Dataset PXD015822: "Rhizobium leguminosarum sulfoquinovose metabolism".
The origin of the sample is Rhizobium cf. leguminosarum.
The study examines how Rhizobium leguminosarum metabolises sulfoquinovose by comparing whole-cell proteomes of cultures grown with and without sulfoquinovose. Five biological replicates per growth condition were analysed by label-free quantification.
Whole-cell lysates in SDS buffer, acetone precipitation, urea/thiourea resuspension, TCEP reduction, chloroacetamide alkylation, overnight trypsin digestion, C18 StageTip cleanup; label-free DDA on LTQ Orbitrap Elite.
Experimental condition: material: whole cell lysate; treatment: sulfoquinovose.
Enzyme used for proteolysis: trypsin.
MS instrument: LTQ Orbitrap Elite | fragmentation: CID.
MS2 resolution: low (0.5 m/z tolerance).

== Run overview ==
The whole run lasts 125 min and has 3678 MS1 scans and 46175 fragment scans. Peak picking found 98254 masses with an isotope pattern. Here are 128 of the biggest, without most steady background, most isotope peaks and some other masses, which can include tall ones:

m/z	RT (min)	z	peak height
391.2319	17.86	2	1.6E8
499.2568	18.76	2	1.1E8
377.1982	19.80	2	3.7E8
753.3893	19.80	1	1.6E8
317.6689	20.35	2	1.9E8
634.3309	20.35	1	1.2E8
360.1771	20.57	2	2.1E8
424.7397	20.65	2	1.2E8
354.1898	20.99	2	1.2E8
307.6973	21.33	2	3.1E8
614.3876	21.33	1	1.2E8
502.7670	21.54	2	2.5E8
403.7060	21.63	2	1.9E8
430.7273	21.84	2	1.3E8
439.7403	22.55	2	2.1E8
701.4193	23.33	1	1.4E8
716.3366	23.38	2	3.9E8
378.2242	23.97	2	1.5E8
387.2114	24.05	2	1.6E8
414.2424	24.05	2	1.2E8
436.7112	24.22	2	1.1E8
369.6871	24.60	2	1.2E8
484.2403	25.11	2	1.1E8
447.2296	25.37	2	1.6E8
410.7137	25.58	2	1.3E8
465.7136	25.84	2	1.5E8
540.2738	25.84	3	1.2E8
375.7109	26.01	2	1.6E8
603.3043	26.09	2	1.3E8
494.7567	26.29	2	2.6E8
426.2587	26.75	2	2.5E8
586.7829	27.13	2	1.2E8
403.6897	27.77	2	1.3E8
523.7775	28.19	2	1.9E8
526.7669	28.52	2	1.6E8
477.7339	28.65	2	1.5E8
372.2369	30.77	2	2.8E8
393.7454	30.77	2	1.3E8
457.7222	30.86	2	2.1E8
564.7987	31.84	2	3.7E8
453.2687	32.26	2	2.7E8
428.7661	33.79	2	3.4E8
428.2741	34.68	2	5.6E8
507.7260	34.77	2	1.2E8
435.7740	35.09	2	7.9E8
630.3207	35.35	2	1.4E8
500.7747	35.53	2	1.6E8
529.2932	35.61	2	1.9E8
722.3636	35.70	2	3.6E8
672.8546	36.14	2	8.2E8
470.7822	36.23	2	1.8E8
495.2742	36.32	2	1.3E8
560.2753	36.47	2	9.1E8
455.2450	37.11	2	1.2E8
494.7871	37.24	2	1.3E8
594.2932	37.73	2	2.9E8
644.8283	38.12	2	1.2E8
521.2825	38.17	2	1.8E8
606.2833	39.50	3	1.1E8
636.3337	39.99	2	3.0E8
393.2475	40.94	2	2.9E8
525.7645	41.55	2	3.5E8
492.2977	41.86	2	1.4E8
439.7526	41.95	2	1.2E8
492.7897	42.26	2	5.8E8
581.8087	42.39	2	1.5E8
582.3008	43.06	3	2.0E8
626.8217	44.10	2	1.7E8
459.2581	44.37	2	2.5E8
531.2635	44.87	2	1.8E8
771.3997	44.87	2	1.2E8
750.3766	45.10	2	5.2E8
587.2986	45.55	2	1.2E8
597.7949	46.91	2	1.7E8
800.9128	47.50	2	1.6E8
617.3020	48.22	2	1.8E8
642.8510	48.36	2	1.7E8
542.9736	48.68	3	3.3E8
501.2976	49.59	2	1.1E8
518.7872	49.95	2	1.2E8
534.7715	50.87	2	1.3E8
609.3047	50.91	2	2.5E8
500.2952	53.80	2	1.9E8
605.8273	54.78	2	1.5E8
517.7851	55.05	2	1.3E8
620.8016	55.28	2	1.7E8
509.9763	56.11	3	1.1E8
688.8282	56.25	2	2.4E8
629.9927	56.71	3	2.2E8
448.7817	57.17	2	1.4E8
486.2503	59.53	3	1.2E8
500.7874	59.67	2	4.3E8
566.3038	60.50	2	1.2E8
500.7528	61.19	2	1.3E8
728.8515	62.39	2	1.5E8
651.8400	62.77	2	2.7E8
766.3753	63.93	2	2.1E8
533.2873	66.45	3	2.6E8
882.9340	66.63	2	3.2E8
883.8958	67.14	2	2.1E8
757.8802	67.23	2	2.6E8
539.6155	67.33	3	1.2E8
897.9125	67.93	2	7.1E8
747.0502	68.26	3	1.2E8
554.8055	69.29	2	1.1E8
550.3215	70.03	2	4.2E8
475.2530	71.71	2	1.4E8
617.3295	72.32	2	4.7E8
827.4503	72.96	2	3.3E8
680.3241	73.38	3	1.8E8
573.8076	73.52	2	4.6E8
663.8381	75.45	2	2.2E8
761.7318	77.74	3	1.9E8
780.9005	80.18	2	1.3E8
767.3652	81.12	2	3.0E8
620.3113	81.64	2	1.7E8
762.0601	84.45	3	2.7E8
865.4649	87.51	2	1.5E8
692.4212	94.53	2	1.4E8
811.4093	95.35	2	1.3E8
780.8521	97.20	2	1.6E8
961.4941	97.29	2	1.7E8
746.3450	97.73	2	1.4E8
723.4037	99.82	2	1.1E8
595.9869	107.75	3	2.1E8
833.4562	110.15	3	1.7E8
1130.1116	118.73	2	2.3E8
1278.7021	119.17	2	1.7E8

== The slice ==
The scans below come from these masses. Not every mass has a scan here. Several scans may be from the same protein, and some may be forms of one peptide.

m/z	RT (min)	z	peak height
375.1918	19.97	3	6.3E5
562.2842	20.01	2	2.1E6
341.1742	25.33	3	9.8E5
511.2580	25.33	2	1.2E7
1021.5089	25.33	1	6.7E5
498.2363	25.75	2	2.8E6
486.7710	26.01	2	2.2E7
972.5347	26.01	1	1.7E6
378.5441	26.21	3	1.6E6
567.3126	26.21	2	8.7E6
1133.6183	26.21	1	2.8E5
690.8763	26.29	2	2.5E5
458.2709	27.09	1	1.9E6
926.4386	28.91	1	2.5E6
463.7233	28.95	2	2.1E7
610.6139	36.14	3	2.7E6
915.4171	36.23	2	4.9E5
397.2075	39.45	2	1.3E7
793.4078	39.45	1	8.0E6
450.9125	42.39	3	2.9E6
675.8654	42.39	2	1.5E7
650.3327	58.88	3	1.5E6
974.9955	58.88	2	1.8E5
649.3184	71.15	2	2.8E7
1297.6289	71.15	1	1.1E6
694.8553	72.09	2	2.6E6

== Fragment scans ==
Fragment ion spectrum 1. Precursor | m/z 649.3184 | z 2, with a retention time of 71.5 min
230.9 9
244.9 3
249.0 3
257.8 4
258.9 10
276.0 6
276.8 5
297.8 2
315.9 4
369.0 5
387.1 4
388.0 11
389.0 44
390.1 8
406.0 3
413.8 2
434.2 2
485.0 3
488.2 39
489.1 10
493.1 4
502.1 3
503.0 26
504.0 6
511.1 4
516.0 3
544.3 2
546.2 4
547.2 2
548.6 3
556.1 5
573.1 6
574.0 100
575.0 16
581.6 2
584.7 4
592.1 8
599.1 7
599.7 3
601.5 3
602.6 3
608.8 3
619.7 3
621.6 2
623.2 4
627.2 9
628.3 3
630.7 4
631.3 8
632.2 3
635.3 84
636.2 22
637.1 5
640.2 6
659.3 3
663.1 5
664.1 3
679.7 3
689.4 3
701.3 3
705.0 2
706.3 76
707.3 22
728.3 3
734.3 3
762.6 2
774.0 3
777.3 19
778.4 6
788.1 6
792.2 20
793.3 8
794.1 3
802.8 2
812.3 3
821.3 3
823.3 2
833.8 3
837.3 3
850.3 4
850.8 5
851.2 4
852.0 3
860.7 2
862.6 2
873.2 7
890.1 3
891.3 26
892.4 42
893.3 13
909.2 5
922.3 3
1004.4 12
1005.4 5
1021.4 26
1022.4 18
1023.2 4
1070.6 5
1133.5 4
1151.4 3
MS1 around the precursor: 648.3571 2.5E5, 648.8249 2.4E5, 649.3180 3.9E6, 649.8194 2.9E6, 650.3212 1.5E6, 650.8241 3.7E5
Suggested sequence: EFEDAAFVLEK 99%
Interpreted peaks:
mz,ion
249.0,a2
258.9,b2-H2O
276.0,y2
388.0,b3-H2O
389.0,y3 or y7++
406.0,b3
488.2,y4
489.1,y4 iso1
493.1,a4
503.0,b4-H2O
504.0,b4-H2O iso1
574.0,b5-H2O
575.0,b5-H2O iso1
592.1,b5
635.3,y5
636.2,y5 iso1
663.1,b6
664.1,b6 iso1
706.3,y6
707.3,y6 iso1
777.3,y7
778.4,y7 iso1
792.2,b7-H2O
793.3,b7-H2O iso1
891.3,b8-H2O
892.4,y8
893.3,y8 iso1
1004.4,y9-NH3 or b9-H2O
1021.4,y9
1133.5,b10-H2O

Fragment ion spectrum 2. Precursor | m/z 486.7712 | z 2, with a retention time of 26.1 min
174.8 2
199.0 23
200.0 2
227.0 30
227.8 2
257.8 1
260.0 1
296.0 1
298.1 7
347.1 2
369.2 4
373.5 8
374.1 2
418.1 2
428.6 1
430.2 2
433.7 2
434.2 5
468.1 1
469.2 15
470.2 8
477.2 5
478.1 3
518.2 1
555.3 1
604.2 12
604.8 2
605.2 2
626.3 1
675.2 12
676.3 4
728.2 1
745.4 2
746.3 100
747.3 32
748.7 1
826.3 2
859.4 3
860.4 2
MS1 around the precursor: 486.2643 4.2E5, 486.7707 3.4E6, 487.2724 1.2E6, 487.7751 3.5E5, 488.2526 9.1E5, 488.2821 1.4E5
Suggested sequence: LLAADAAAEK 99%
Interpreted peaks:
mz,ion
199.0,a2
227.0,b2
298.1,b3
347.1,y3
369.2,b4
373.5,y8++
418.1,y4
604.2,y6
626.3,b7
675.2,y7
676.3,y7 iso1
746.3,y8
747.3,y8 iso1
826.3,b9
859.4,y9
860.4,y9 iso1

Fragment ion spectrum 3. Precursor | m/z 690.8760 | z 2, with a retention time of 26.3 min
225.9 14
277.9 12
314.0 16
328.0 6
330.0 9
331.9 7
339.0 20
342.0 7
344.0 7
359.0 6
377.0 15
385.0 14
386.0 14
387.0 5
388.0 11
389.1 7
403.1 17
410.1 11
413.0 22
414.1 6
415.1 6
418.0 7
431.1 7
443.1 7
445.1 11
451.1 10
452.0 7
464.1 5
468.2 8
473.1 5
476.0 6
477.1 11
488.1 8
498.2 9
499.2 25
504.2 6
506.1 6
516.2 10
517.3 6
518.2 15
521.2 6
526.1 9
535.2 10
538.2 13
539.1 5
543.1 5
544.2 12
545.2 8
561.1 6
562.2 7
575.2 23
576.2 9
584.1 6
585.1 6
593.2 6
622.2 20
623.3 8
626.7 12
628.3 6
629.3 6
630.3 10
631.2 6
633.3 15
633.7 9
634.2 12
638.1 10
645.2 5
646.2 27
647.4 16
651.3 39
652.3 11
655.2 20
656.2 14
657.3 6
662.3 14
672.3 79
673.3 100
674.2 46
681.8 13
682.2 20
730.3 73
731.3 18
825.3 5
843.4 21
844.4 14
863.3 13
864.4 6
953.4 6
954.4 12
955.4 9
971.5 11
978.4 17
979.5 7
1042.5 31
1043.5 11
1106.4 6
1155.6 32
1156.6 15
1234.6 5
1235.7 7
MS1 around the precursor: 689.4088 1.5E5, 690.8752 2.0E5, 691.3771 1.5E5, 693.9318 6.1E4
Suggested sequence: PQLAQLPDDQKK 99%
Interpreted peaks:
mz,ion
225.9,b2
339.0,b3
403.1,y3
410.1,b4
518.2,y4
521.2,b5-NH3
538.2,b5
539.1,b5 iso1
633.3,y5
651.3,b6
652.3,b6 iso1
681.8,parent-H2O++
730.3,y6
825.3,y7-H2O
843.4,y7
844.4,y7 iso1
863.3,b8
864.4,b8 iso1
953.4,y8-H2O
954.4,y8-NH3
971.5,y8
978.4,b9
979.5,b9 iso1
1042.5,y9
1043.5,y9 iso1
1106.4,b10
1155.6,y10
1156.6,y10 iso1
1234.6,b11

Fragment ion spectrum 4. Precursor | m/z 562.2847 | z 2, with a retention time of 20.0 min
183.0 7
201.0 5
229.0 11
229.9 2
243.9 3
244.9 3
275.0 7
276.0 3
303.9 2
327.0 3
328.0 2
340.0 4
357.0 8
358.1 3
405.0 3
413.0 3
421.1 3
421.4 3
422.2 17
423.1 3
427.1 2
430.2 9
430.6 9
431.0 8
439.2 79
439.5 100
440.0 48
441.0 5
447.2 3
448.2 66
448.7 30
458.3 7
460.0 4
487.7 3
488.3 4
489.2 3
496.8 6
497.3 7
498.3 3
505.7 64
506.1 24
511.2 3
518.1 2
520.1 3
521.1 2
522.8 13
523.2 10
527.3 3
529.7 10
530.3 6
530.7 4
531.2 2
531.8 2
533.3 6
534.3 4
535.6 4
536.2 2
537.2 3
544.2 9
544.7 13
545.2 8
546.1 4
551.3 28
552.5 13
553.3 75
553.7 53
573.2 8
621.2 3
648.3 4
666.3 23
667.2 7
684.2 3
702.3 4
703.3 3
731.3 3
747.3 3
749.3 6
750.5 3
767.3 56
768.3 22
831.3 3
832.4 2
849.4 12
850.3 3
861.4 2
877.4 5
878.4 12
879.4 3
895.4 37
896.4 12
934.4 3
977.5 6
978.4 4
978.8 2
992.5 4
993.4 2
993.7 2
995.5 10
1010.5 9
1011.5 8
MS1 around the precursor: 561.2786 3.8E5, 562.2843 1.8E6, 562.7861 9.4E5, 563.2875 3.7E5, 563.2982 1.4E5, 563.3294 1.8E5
Suggested sequence: LDQTDEFKK 99%
Interpreted peaks:
mz,ion
201.0,a2
229.0,b2
340.0,b3-NH3
357.0,b3
358.1,b3 iso1
422.2,y3
423.1,y3 iso1
430.2,a4
439.2,y7-H2O++
448.2,y7++
458.3,b4
505.7,y8++
533.3,y4-H2O
551.3,y4
552.5,y4 iso1
553.3,parent-H2O++
573.2,b5
648.3,y5-H2O
666.3,y5
667.2,y5 iso1
684.2,b6-H2O
702.3,b6
749.3,y6-H2O
767.3,y6
768.3,y6 iso1
831.3,b7-H2O
832.4,b7-H2O iso1
849.4,b7
850.3,b7 iso1
877.4,y7-H2O
878.4,y7-NH3
879.4,y7-NH3 iso1
895.4,y7
896.4,y7 iso1
977.5,b8
978.4,b8 iso1
992.5,y8-H2O
1010.5,y8

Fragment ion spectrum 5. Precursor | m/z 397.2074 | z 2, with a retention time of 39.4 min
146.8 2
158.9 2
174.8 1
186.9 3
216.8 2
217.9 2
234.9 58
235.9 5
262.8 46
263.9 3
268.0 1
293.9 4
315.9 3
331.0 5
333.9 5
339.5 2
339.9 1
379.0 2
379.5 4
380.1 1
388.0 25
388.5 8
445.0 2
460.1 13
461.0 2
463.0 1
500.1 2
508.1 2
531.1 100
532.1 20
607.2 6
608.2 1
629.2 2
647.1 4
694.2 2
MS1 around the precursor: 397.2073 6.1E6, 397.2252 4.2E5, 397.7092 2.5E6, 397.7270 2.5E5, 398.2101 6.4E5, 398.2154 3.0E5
Suggested sequence: DFAELAK 99%
Interpreted peaks:
mz,ion
146.8,y1
217.9,y2
234.9,a2
262.8,b2
315.9,b3-H2O
331.0,y3
333.9,b3
339.5,y6++
388.0,parent-H2O++
445.0,b4-H2O
460.1,y4
461.0,y4 iso1
463.0,b4
531.1,y5
532.1,y5 iso1
629.2,b6-H2O
647.1,b6

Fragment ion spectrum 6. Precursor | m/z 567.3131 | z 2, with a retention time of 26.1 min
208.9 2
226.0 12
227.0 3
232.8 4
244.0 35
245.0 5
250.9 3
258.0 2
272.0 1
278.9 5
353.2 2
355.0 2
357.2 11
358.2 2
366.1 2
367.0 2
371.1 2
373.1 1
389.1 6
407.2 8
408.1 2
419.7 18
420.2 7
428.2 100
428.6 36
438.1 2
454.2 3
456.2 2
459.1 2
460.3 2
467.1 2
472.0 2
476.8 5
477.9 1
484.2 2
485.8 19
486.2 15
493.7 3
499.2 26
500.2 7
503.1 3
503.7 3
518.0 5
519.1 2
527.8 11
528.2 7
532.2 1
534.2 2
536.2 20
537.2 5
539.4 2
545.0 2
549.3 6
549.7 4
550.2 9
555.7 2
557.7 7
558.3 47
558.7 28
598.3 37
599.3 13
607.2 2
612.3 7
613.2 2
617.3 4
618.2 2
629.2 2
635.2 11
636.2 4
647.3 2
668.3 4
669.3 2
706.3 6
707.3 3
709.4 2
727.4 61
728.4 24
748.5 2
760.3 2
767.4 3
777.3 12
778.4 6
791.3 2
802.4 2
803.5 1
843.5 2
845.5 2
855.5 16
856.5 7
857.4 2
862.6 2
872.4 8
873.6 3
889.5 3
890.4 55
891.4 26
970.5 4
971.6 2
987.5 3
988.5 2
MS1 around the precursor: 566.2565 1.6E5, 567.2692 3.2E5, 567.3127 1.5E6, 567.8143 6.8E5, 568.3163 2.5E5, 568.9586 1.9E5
Suggested sequence: YDKEVAALPK 99%
Interpreted peaks:
mz,ion
244.0,y2
357.2,y3
358.2,y3 iso1
389.1,b3-H2O
407.2,b3
408.1,b3 iso1
428.2,y4
428.6,y8++
485.8,y9++
499.2,y5
500.2,y5 iso1
536.2,b4
537.2,b4 iso1
558.3,parent-H2O++
598.3,y6
599.3,y6 iso1
607.2,a5
617.3,b5-H2O
635.2,b5
636.2,b5 iso1
706.3,b6
707.3,b6 iso1
727.4,y7
728.4,y7 iso1
760.3,b7-NH3
777.3,b7
778.4,b7 iso1
855.5,y8
856.5,y8 iso1
872.4,b8-H2O
873.6,b8-H2O iso1
890.4,b8
891.4,b8 iso1
987.5,b9
988.5,b9 iso1

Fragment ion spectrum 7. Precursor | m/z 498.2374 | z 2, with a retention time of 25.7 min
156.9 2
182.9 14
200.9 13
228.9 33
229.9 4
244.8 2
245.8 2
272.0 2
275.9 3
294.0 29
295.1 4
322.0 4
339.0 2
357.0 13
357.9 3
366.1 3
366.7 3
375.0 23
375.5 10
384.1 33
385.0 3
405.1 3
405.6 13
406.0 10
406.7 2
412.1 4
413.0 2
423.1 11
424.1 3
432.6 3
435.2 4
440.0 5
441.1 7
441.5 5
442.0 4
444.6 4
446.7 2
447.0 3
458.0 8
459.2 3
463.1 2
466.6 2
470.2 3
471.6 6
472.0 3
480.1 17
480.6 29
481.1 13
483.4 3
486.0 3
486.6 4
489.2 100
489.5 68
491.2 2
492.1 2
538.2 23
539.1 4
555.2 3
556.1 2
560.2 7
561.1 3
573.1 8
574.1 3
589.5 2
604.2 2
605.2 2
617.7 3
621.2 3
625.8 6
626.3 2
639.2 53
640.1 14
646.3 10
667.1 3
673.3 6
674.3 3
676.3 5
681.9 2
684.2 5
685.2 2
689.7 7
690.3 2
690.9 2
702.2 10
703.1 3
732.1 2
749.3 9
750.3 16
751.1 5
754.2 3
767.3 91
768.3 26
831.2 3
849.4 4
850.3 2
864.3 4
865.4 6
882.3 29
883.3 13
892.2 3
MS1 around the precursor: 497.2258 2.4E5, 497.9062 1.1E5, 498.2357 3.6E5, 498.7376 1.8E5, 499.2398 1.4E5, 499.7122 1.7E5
Relative to scan 4, this peptide measures about 128.09 Da lighter. Shared peaks include that scan's b2, b3, b4, b5, b6 and b7. Shifted by that mass: scan 4's y3 to 294.0 (y2 here), y4 to 423.1 (y3 here), y5 to 538.2 (y4 here), y6 to 639.2 (y5 here), y7 to 767.3 (y6 here).
Suggested sequence: LDQTDEFK 99%
Interpreted peaks:
mz,ion
200.9,a2
228.9,b2
294.0,y2
339.0,b3-H2O
357.0,b3
357.9,b3 iso1
384.1,y6++
405.1,y3-H2O
406.0,y3-NH3
423.1,y3
424.1,y3 iso1
441.1,b4-NH3
458.0,b4
459.2,b4 iso1
489.2,parent-H2O++
538.2,y4
539.1,y4 iso1
555.2,b5-H2O
573.1,b5
574.1,b5 iso1
621.2,y5-H2O
639.2,y5
640.1,y5 iso1
684.2,b6-H2O
702.2,b6
703.1,b6 iso1
749.3,y6-H2O
750.3,y6-NH3
751.1,y6-NH3 iso1
767.3,y6
768.3,y6 iso1
831.2,b7-H2O
849.4,b7
850.3,b7 iso1
864.3,y7-H2O
882.3,y7
883.3,y7 iso1

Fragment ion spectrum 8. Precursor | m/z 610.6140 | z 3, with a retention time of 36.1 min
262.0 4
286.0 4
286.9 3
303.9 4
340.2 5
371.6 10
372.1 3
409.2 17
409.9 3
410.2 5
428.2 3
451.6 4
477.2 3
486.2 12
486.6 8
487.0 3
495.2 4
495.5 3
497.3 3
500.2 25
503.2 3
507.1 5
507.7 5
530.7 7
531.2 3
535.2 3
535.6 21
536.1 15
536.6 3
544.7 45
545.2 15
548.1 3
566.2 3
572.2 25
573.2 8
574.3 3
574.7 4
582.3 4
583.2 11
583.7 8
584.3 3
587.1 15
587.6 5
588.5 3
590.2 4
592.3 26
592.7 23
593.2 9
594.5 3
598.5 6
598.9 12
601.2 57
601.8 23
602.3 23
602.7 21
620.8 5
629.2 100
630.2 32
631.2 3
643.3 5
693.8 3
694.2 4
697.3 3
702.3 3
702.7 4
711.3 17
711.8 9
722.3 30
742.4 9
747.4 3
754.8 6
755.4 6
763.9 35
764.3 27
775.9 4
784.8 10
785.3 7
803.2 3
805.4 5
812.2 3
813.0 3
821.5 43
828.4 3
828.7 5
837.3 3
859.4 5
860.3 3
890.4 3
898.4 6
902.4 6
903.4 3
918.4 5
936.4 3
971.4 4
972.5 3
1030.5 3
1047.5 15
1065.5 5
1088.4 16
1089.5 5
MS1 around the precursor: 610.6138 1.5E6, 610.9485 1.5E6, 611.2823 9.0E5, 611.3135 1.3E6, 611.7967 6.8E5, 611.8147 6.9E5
Suggested sequence: STDPNKSEGGDLGYFSR 99%
Interpreted peaks:
mz,ion
303.9,b3
371.6,y6++
409.2,y3
486.2,y9++
544.7,b11++
572.2,y4
573.2,y4 iso1
592.3,b12-H2O++
601.2,b12++
629.2,y5
630.2,y5 iso1
643.3,b6
711.3,b14++
742.4,y6
763.9,y14++
784.8,b15++
821.5,y15++
859.4,b8
860.3,b8 iso1
971.4,y9
1088.4,b11
1089.5,b11 iso1

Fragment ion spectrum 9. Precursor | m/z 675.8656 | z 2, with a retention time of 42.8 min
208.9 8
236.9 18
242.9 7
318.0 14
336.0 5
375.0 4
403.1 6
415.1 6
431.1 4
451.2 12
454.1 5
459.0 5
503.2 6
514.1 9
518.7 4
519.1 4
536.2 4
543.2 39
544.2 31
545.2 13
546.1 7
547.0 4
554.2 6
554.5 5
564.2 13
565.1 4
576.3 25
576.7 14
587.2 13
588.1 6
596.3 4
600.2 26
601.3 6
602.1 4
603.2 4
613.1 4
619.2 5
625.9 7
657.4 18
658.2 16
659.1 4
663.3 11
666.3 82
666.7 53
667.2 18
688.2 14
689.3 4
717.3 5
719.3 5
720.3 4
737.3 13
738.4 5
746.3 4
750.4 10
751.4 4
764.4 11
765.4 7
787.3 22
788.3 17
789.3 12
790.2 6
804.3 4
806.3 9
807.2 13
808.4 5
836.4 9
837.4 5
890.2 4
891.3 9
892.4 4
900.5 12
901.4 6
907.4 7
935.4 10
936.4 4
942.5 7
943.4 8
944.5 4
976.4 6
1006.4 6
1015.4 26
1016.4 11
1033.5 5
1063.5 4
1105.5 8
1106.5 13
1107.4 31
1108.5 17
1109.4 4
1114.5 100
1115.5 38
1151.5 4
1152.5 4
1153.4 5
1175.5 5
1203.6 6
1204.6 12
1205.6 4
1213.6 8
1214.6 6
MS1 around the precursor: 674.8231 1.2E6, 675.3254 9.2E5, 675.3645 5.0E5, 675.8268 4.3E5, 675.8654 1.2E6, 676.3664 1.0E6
Suggested sequence: HVVDIVTPDEVK 99%
Interpreted peaks:
mz,ion
318.0,b3-H2O
336.0,b3
451.2,b4
536.2,a5
564.2,b5
565.1,b5 iso1
587.2,y5
588.1,y5 iso1
663.3,b6
666.7,parent-H2O++
688.2,y6
689.3,y6 iso1
746.3,b7-H2O
764.4,b7
765.4,b7 iso1
787.3,y7
900.5,y8
901.4,y8 iso1
976.4,b9
1015.4,y9
1016.4,y9 iso1
1105.5,b10
1114.5,y10
1115.5,y10 iso1
1204.6,b11
1205.6,b11 iso1
1213.6,y11
1214.6,y11 iso1

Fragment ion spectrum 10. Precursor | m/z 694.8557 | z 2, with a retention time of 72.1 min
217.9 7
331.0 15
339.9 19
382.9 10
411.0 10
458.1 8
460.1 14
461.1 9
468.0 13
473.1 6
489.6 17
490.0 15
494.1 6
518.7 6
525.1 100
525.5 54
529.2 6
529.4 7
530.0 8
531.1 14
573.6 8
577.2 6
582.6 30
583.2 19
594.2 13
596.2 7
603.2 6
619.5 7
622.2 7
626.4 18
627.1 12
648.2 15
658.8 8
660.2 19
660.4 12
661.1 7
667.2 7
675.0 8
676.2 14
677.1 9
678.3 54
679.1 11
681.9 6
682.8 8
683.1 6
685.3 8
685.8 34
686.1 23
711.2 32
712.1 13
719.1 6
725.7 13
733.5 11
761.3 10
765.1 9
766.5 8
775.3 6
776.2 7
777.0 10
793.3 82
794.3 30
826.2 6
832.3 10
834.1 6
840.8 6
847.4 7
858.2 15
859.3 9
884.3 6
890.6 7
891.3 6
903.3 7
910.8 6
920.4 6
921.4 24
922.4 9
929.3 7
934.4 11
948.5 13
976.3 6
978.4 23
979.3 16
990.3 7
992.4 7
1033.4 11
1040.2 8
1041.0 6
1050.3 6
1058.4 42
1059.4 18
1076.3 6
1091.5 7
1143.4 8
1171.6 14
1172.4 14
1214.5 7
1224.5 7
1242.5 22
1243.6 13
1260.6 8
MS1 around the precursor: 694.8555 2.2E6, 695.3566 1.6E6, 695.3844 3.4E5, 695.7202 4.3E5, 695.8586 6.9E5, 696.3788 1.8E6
Against scan 5, this peptide measures about 595.30 Da heavier. The peaks in common include scan 5's y2, y3, y4 and y5. Shifted by that mass: that scan's b2 to 858.2 (b8 here), b3 to 929.3 (b9 here), b4 to 1058.4 (b10 here), b6 to 1242.5 (b12 here).
Suggested sequence: [-17.0265]-QLDAGKDFAELAK 99%
Interpreted peaks:
mz,ion
217.9,y2
331.0,y3
339.9,b3 or y6++
411.0,b4
460.1,y4
468.0,b5
489.6,y9++
525.1,y10++
531.1,y5
582.6,y11++
596.2,b6
660.2,y6-H2O
678.3,y6
685.8,parent-H2O++
711.2,b7
712.1,b7 iso1
775.3,y7-H2O
776.2,y7-NH3
793.3,y7
794.3,y7 iso1
858.2,b8
859.3,b8 iso1
921.4,y8
922.4,y8 iso1
929.3,b9
978.4,y9
979.3,y9 iso1
1058.4,b10
1059.4,b10 iso1
1143.4,a11
1171.6,b11
1214.5,a12
1224.5,b12-H2O
1242.5,b12
1243.6,b12 iso1
1260.6,y12-NH3

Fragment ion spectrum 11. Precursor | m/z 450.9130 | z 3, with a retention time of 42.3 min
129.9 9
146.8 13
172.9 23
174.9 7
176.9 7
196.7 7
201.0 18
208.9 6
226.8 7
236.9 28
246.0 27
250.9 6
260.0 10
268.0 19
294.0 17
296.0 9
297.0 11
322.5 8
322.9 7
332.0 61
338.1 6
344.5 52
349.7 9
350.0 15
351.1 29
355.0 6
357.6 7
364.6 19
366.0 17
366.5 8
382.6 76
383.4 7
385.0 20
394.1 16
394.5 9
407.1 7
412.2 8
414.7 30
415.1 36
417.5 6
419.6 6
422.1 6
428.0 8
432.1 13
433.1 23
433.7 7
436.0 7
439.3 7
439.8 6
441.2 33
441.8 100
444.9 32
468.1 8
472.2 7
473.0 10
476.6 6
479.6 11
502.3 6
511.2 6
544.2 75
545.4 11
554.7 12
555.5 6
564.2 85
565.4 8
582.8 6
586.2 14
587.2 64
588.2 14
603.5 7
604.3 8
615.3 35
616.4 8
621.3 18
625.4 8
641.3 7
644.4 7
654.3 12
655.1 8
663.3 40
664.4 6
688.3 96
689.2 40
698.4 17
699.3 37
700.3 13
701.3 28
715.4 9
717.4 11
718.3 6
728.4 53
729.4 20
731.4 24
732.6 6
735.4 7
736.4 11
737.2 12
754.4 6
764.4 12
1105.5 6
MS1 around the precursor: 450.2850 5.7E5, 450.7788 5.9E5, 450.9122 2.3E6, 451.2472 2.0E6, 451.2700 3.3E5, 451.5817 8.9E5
Same neutral mass as scan 9, in a different charge state. The peaks in common include that scan's b5, b6, b7, b10, y5 and y6.
Suggested sequence: HVVDIVTPDEVK 98%
Interpreted peaks:
mz,ion
246.0,y2 or y4++
332.0,b6++
344.5,y6++
382.6,b7++
394.1,y7++
433.1,b4-H2O
444.9,parent-H2O+++
472.2,y4-H2O
479.6,b9-H2O++
544.2,b10-H2O++
564.2,b5
565.4,b5 iso1
587.2,y5
588.2,y5 iso1
663.3,b6
664.4,b6 iso1
688.3,y6
689.2,y6 iso1
764.4,b7
1105.5,b10

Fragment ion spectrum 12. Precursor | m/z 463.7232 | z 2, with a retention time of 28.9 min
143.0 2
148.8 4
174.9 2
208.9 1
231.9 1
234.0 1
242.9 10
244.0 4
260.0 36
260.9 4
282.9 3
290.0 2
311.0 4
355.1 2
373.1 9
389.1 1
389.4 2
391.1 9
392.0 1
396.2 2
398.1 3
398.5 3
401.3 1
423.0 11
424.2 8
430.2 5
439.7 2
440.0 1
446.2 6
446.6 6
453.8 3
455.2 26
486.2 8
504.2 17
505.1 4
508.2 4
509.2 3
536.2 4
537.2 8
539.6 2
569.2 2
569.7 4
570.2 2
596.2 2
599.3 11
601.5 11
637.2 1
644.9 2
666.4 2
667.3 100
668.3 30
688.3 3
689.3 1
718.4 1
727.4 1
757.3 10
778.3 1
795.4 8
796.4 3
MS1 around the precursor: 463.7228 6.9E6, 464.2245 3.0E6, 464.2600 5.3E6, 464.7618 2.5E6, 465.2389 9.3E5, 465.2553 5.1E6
Suggested sequence: MQYLTDR 98%
Interpreted peaks:
mz,ion
242.9,b2-NH3
260.0,b2
373.1,y3-H2O
391.1,y3
392.0,y3 iso1
398.1,y6++
423.0,b3
486.2,y4-H2O
504.2,y4
505.1,y4 iso1
508.2,a4
536.2,b4
667.3,y5
668.3,y5 iso1
795.4,y6
796.4,y6 iso1

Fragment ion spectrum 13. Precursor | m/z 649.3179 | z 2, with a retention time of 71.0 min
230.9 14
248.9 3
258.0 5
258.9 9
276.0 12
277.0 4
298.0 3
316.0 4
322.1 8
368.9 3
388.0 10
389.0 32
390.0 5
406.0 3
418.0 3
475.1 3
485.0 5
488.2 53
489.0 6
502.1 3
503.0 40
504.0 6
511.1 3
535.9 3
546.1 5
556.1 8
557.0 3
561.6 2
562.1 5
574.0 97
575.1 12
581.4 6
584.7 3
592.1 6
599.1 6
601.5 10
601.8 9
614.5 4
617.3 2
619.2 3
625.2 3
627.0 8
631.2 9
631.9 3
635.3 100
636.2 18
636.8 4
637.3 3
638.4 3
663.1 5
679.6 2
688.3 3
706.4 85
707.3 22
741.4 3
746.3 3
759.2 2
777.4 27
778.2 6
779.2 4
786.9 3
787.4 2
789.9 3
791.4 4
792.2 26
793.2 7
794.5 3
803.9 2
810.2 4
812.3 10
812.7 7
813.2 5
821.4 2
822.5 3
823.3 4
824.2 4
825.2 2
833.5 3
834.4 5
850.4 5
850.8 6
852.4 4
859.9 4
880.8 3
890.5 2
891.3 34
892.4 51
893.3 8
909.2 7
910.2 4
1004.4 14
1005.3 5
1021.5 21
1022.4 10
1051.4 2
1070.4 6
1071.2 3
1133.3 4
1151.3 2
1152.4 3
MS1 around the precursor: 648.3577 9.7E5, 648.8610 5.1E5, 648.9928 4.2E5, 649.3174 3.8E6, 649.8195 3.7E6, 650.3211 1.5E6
The same precursor as scan 1. Recurring here: that scan's b6, y2, y4, y5, y6, y7, y8 and y9.
Suggested sequence: EFEDAAFVLEK 99%
Interpreted peaks:
mz,ion
276.0,y2
388.0,b3-H2O
389.0,y3 or y7++
406.0,b3
488.2,y4
489.0,y4 iso1
503.0,b4-H2O
504.0,b4-H2O iso1
574.0,b5-H2O
575.1,b5-H2O iso1
592.1,b5
617.3,y5-H2O
635.3,y5
636.2,y5 iso1
663.1,b6
688.3,y6-H2O
706.4,y6
707.3,y6 iso1
777.4,y7
778.2,y7 iso1
792.2,b7-H2O
793.2,b7-H2O iso1
810.2,b7
891.3,b8-H2O
892.4,y8
893.3,y8 iso1
909.2,b8
910.2,b8 iso1
1004.4,b9-H2O or y9-NH3
1021.5,y9
1151.3,b10

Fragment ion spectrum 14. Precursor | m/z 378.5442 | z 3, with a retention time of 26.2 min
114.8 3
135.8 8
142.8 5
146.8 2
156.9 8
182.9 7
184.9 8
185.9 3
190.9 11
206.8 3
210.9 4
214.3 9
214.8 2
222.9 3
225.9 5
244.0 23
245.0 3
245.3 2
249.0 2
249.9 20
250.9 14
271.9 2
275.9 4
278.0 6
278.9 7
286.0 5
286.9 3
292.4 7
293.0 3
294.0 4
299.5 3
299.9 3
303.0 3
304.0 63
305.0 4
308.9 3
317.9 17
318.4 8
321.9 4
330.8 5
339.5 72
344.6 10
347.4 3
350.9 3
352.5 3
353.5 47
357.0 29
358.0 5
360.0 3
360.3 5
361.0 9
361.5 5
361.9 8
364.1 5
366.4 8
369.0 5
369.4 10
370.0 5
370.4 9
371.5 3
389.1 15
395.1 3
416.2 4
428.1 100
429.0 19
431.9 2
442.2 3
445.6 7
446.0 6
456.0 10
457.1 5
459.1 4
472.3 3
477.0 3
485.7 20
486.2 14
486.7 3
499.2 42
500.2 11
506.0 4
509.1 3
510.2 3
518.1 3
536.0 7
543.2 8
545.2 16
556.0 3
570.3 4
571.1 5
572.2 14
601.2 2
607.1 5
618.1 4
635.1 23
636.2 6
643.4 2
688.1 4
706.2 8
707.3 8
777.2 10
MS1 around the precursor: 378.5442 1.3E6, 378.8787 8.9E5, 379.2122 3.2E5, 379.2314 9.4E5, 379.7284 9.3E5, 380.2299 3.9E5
The same neutral mass as scan 6, at another charge and at about the same time. Recurring here: scan 6's b5, b6, b7, y2, y3, y4, y5 and y9++.
Suggested sequence: YDKEVAALPK 99%
Interpreted peaks:
mz,ion
244.0,y2
249.9,y5++
278.9,b2
317.9,b5++
344.6,b6-H2O++
353.5,b6++
357.0,y3
358.0,y3 iso1
389.1,b7++ or b3-H2O
428.1,y4
429.0,y4 iso1
486.2,y9++
499.2,y5
500.2,y5 iso1
518.1,b4-H2O
536.0,b4
635.1,b5
636.2,b5 iso1
706.2,b6
777.2,b7

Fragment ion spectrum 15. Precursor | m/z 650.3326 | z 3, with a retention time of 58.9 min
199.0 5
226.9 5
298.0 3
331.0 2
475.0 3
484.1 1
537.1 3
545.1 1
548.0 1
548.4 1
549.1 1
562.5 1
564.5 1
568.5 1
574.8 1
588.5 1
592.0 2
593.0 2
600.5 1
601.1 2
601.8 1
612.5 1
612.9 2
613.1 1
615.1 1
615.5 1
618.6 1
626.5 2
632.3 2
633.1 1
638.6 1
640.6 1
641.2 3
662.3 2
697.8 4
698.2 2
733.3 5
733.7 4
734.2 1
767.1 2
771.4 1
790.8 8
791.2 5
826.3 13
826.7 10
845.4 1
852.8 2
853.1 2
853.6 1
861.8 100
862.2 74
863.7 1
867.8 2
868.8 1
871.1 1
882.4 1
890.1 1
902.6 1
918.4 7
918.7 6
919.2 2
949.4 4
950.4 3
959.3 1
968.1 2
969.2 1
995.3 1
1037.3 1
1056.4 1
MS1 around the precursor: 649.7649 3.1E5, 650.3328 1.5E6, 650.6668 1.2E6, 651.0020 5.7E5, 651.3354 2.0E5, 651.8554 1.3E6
Suggested sequence: LLAADAAAEKLDQTDEFK 99%
Interpreted peaks:
mz,ion
626.5,b7
733.3,y13++
790.8,y14++
826.7,y15++
861.8,y16++
918.4,y17++

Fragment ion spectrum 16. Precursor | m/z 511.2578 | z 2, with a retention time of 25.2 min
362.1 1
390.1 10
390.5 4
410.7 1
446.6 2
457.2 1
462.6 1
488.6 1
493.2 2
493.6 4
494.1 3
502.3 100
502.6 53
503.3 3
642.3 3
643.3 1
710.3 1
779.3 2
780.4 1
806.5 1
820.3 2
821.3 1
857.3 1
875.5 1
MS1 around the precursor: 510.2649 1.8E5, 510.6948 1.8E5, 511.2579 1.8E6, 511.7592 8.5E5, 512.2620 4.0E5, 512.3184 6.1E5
Suggested sequence: ELHNAYFK 99%
Interpreted peaks:
mz,ion
390.1,y6++
457.2,y3
494.1,b4
502.3,parent-H2O++
642.3,y5
643.3,y5 iso1
779.3,y6
780.4,y6 iso1

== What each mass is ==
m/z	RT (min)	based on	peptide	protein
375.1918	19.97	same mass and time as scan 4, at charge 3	LDQTDEFKK	Parvulin-like PPIase (A0A179BS68)
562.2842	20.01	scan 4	LDQTDEFKK	Parvulin-like PPIase (A0A179BS68)
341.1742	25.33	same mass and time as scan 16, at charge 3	ELHNAYFK	Parvulin-like PPIase (A0A179BS68)
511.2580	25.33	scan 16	ELHNAYFK	Parvulin-like PPIase (A0A179BS68)
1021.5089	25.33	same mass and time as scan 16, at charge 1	ELHNAYFK	Parvulin-like PPIase (A0A179BS68)
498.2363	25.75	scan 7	LDQTDEFK	Parvulin-like PPIase (A0A179BS68)
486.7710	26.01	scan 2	LLAADAAAEK	Parvulin-like PPIase (A0A179BS68)
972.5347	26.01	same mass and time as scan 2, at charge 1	LLAADAAAEK	Parvulin-like PPIase (A0A179BS68)
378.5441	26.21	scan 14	YDKEVAALPK	Parvulin-like PPIase (A0A179BS68)
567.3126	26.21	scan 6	YDKEVAALPK	Parvulin-like PPIase (A0A179BS68)
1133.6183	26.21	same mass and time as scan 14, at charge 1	YDKEVAALPK	Parvulin-like PPIase (A0A179BS68)
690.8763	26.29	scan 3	PQLAQLPDDQKK	Parvulin-like PPIase (A0A179BS68)
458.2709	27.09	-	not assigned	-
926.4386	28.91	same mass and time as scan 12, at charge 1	MQYLTDR	Parvulin-like PPIase (A0A179BS68)
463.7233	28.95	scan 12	MQYLTDR	Parvulin-like PPIase (A0A179BS68)
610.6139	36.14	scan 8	STDPNKSEGGDLGYFSR	Parvulin-like PPIase (A0A179BS68)
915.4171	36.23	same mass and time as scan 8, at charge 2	STDPNKSEGGDLGYFSR	Parvulin-like PPIase (A0A179BS68)
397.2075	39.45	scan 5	DFAELAK	Parvulin-like PPIase (A0A179BS68)
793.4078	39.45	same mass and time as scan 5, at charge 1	DFAELAK	Parvulin-like PPIase (A0A179BS68)
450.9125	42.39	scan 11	HVVDIVTPDEVK	Parvulin-like PPIase (A0A179BS68)
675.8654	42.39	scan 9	HVVDIVTPDEVK	Parvulin-like PPIase (A0A179BS68)
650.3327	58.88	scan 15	LLAADAAAEKLDQTDEFK	Parvulin-like PPIase (A0A179BS68)
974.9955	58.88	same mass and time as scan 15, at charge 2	LLAADAAAEKLDQTDEFK	Parvulin-like PPIase (A0A179BS68)
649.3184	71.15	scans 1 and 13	EFEDAAFVLEK	a variant or close relative of Parvulin-like PPIase (A0A179BS68)
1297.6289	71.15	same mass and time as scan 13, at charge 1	EFEDAAFVLEK	a variant or close relative of Parvulin-like PPIase (A0A179BS68)
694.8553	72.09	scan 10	[-17.0265]-QLDAGKDFAELAK	Parvulin-like PPIase (A0A179BS68)

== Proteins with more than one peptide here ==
- Scans 1, 2, 3, 4, 5, 6, 7, 8, 9, 10, 11, 12, 13, 14, 15 and 16: 13 peptides of Parvulin-like PPIase (A4U53_22500, A0A179BS68, Rhizobium leguminosarum) or of its close relatives.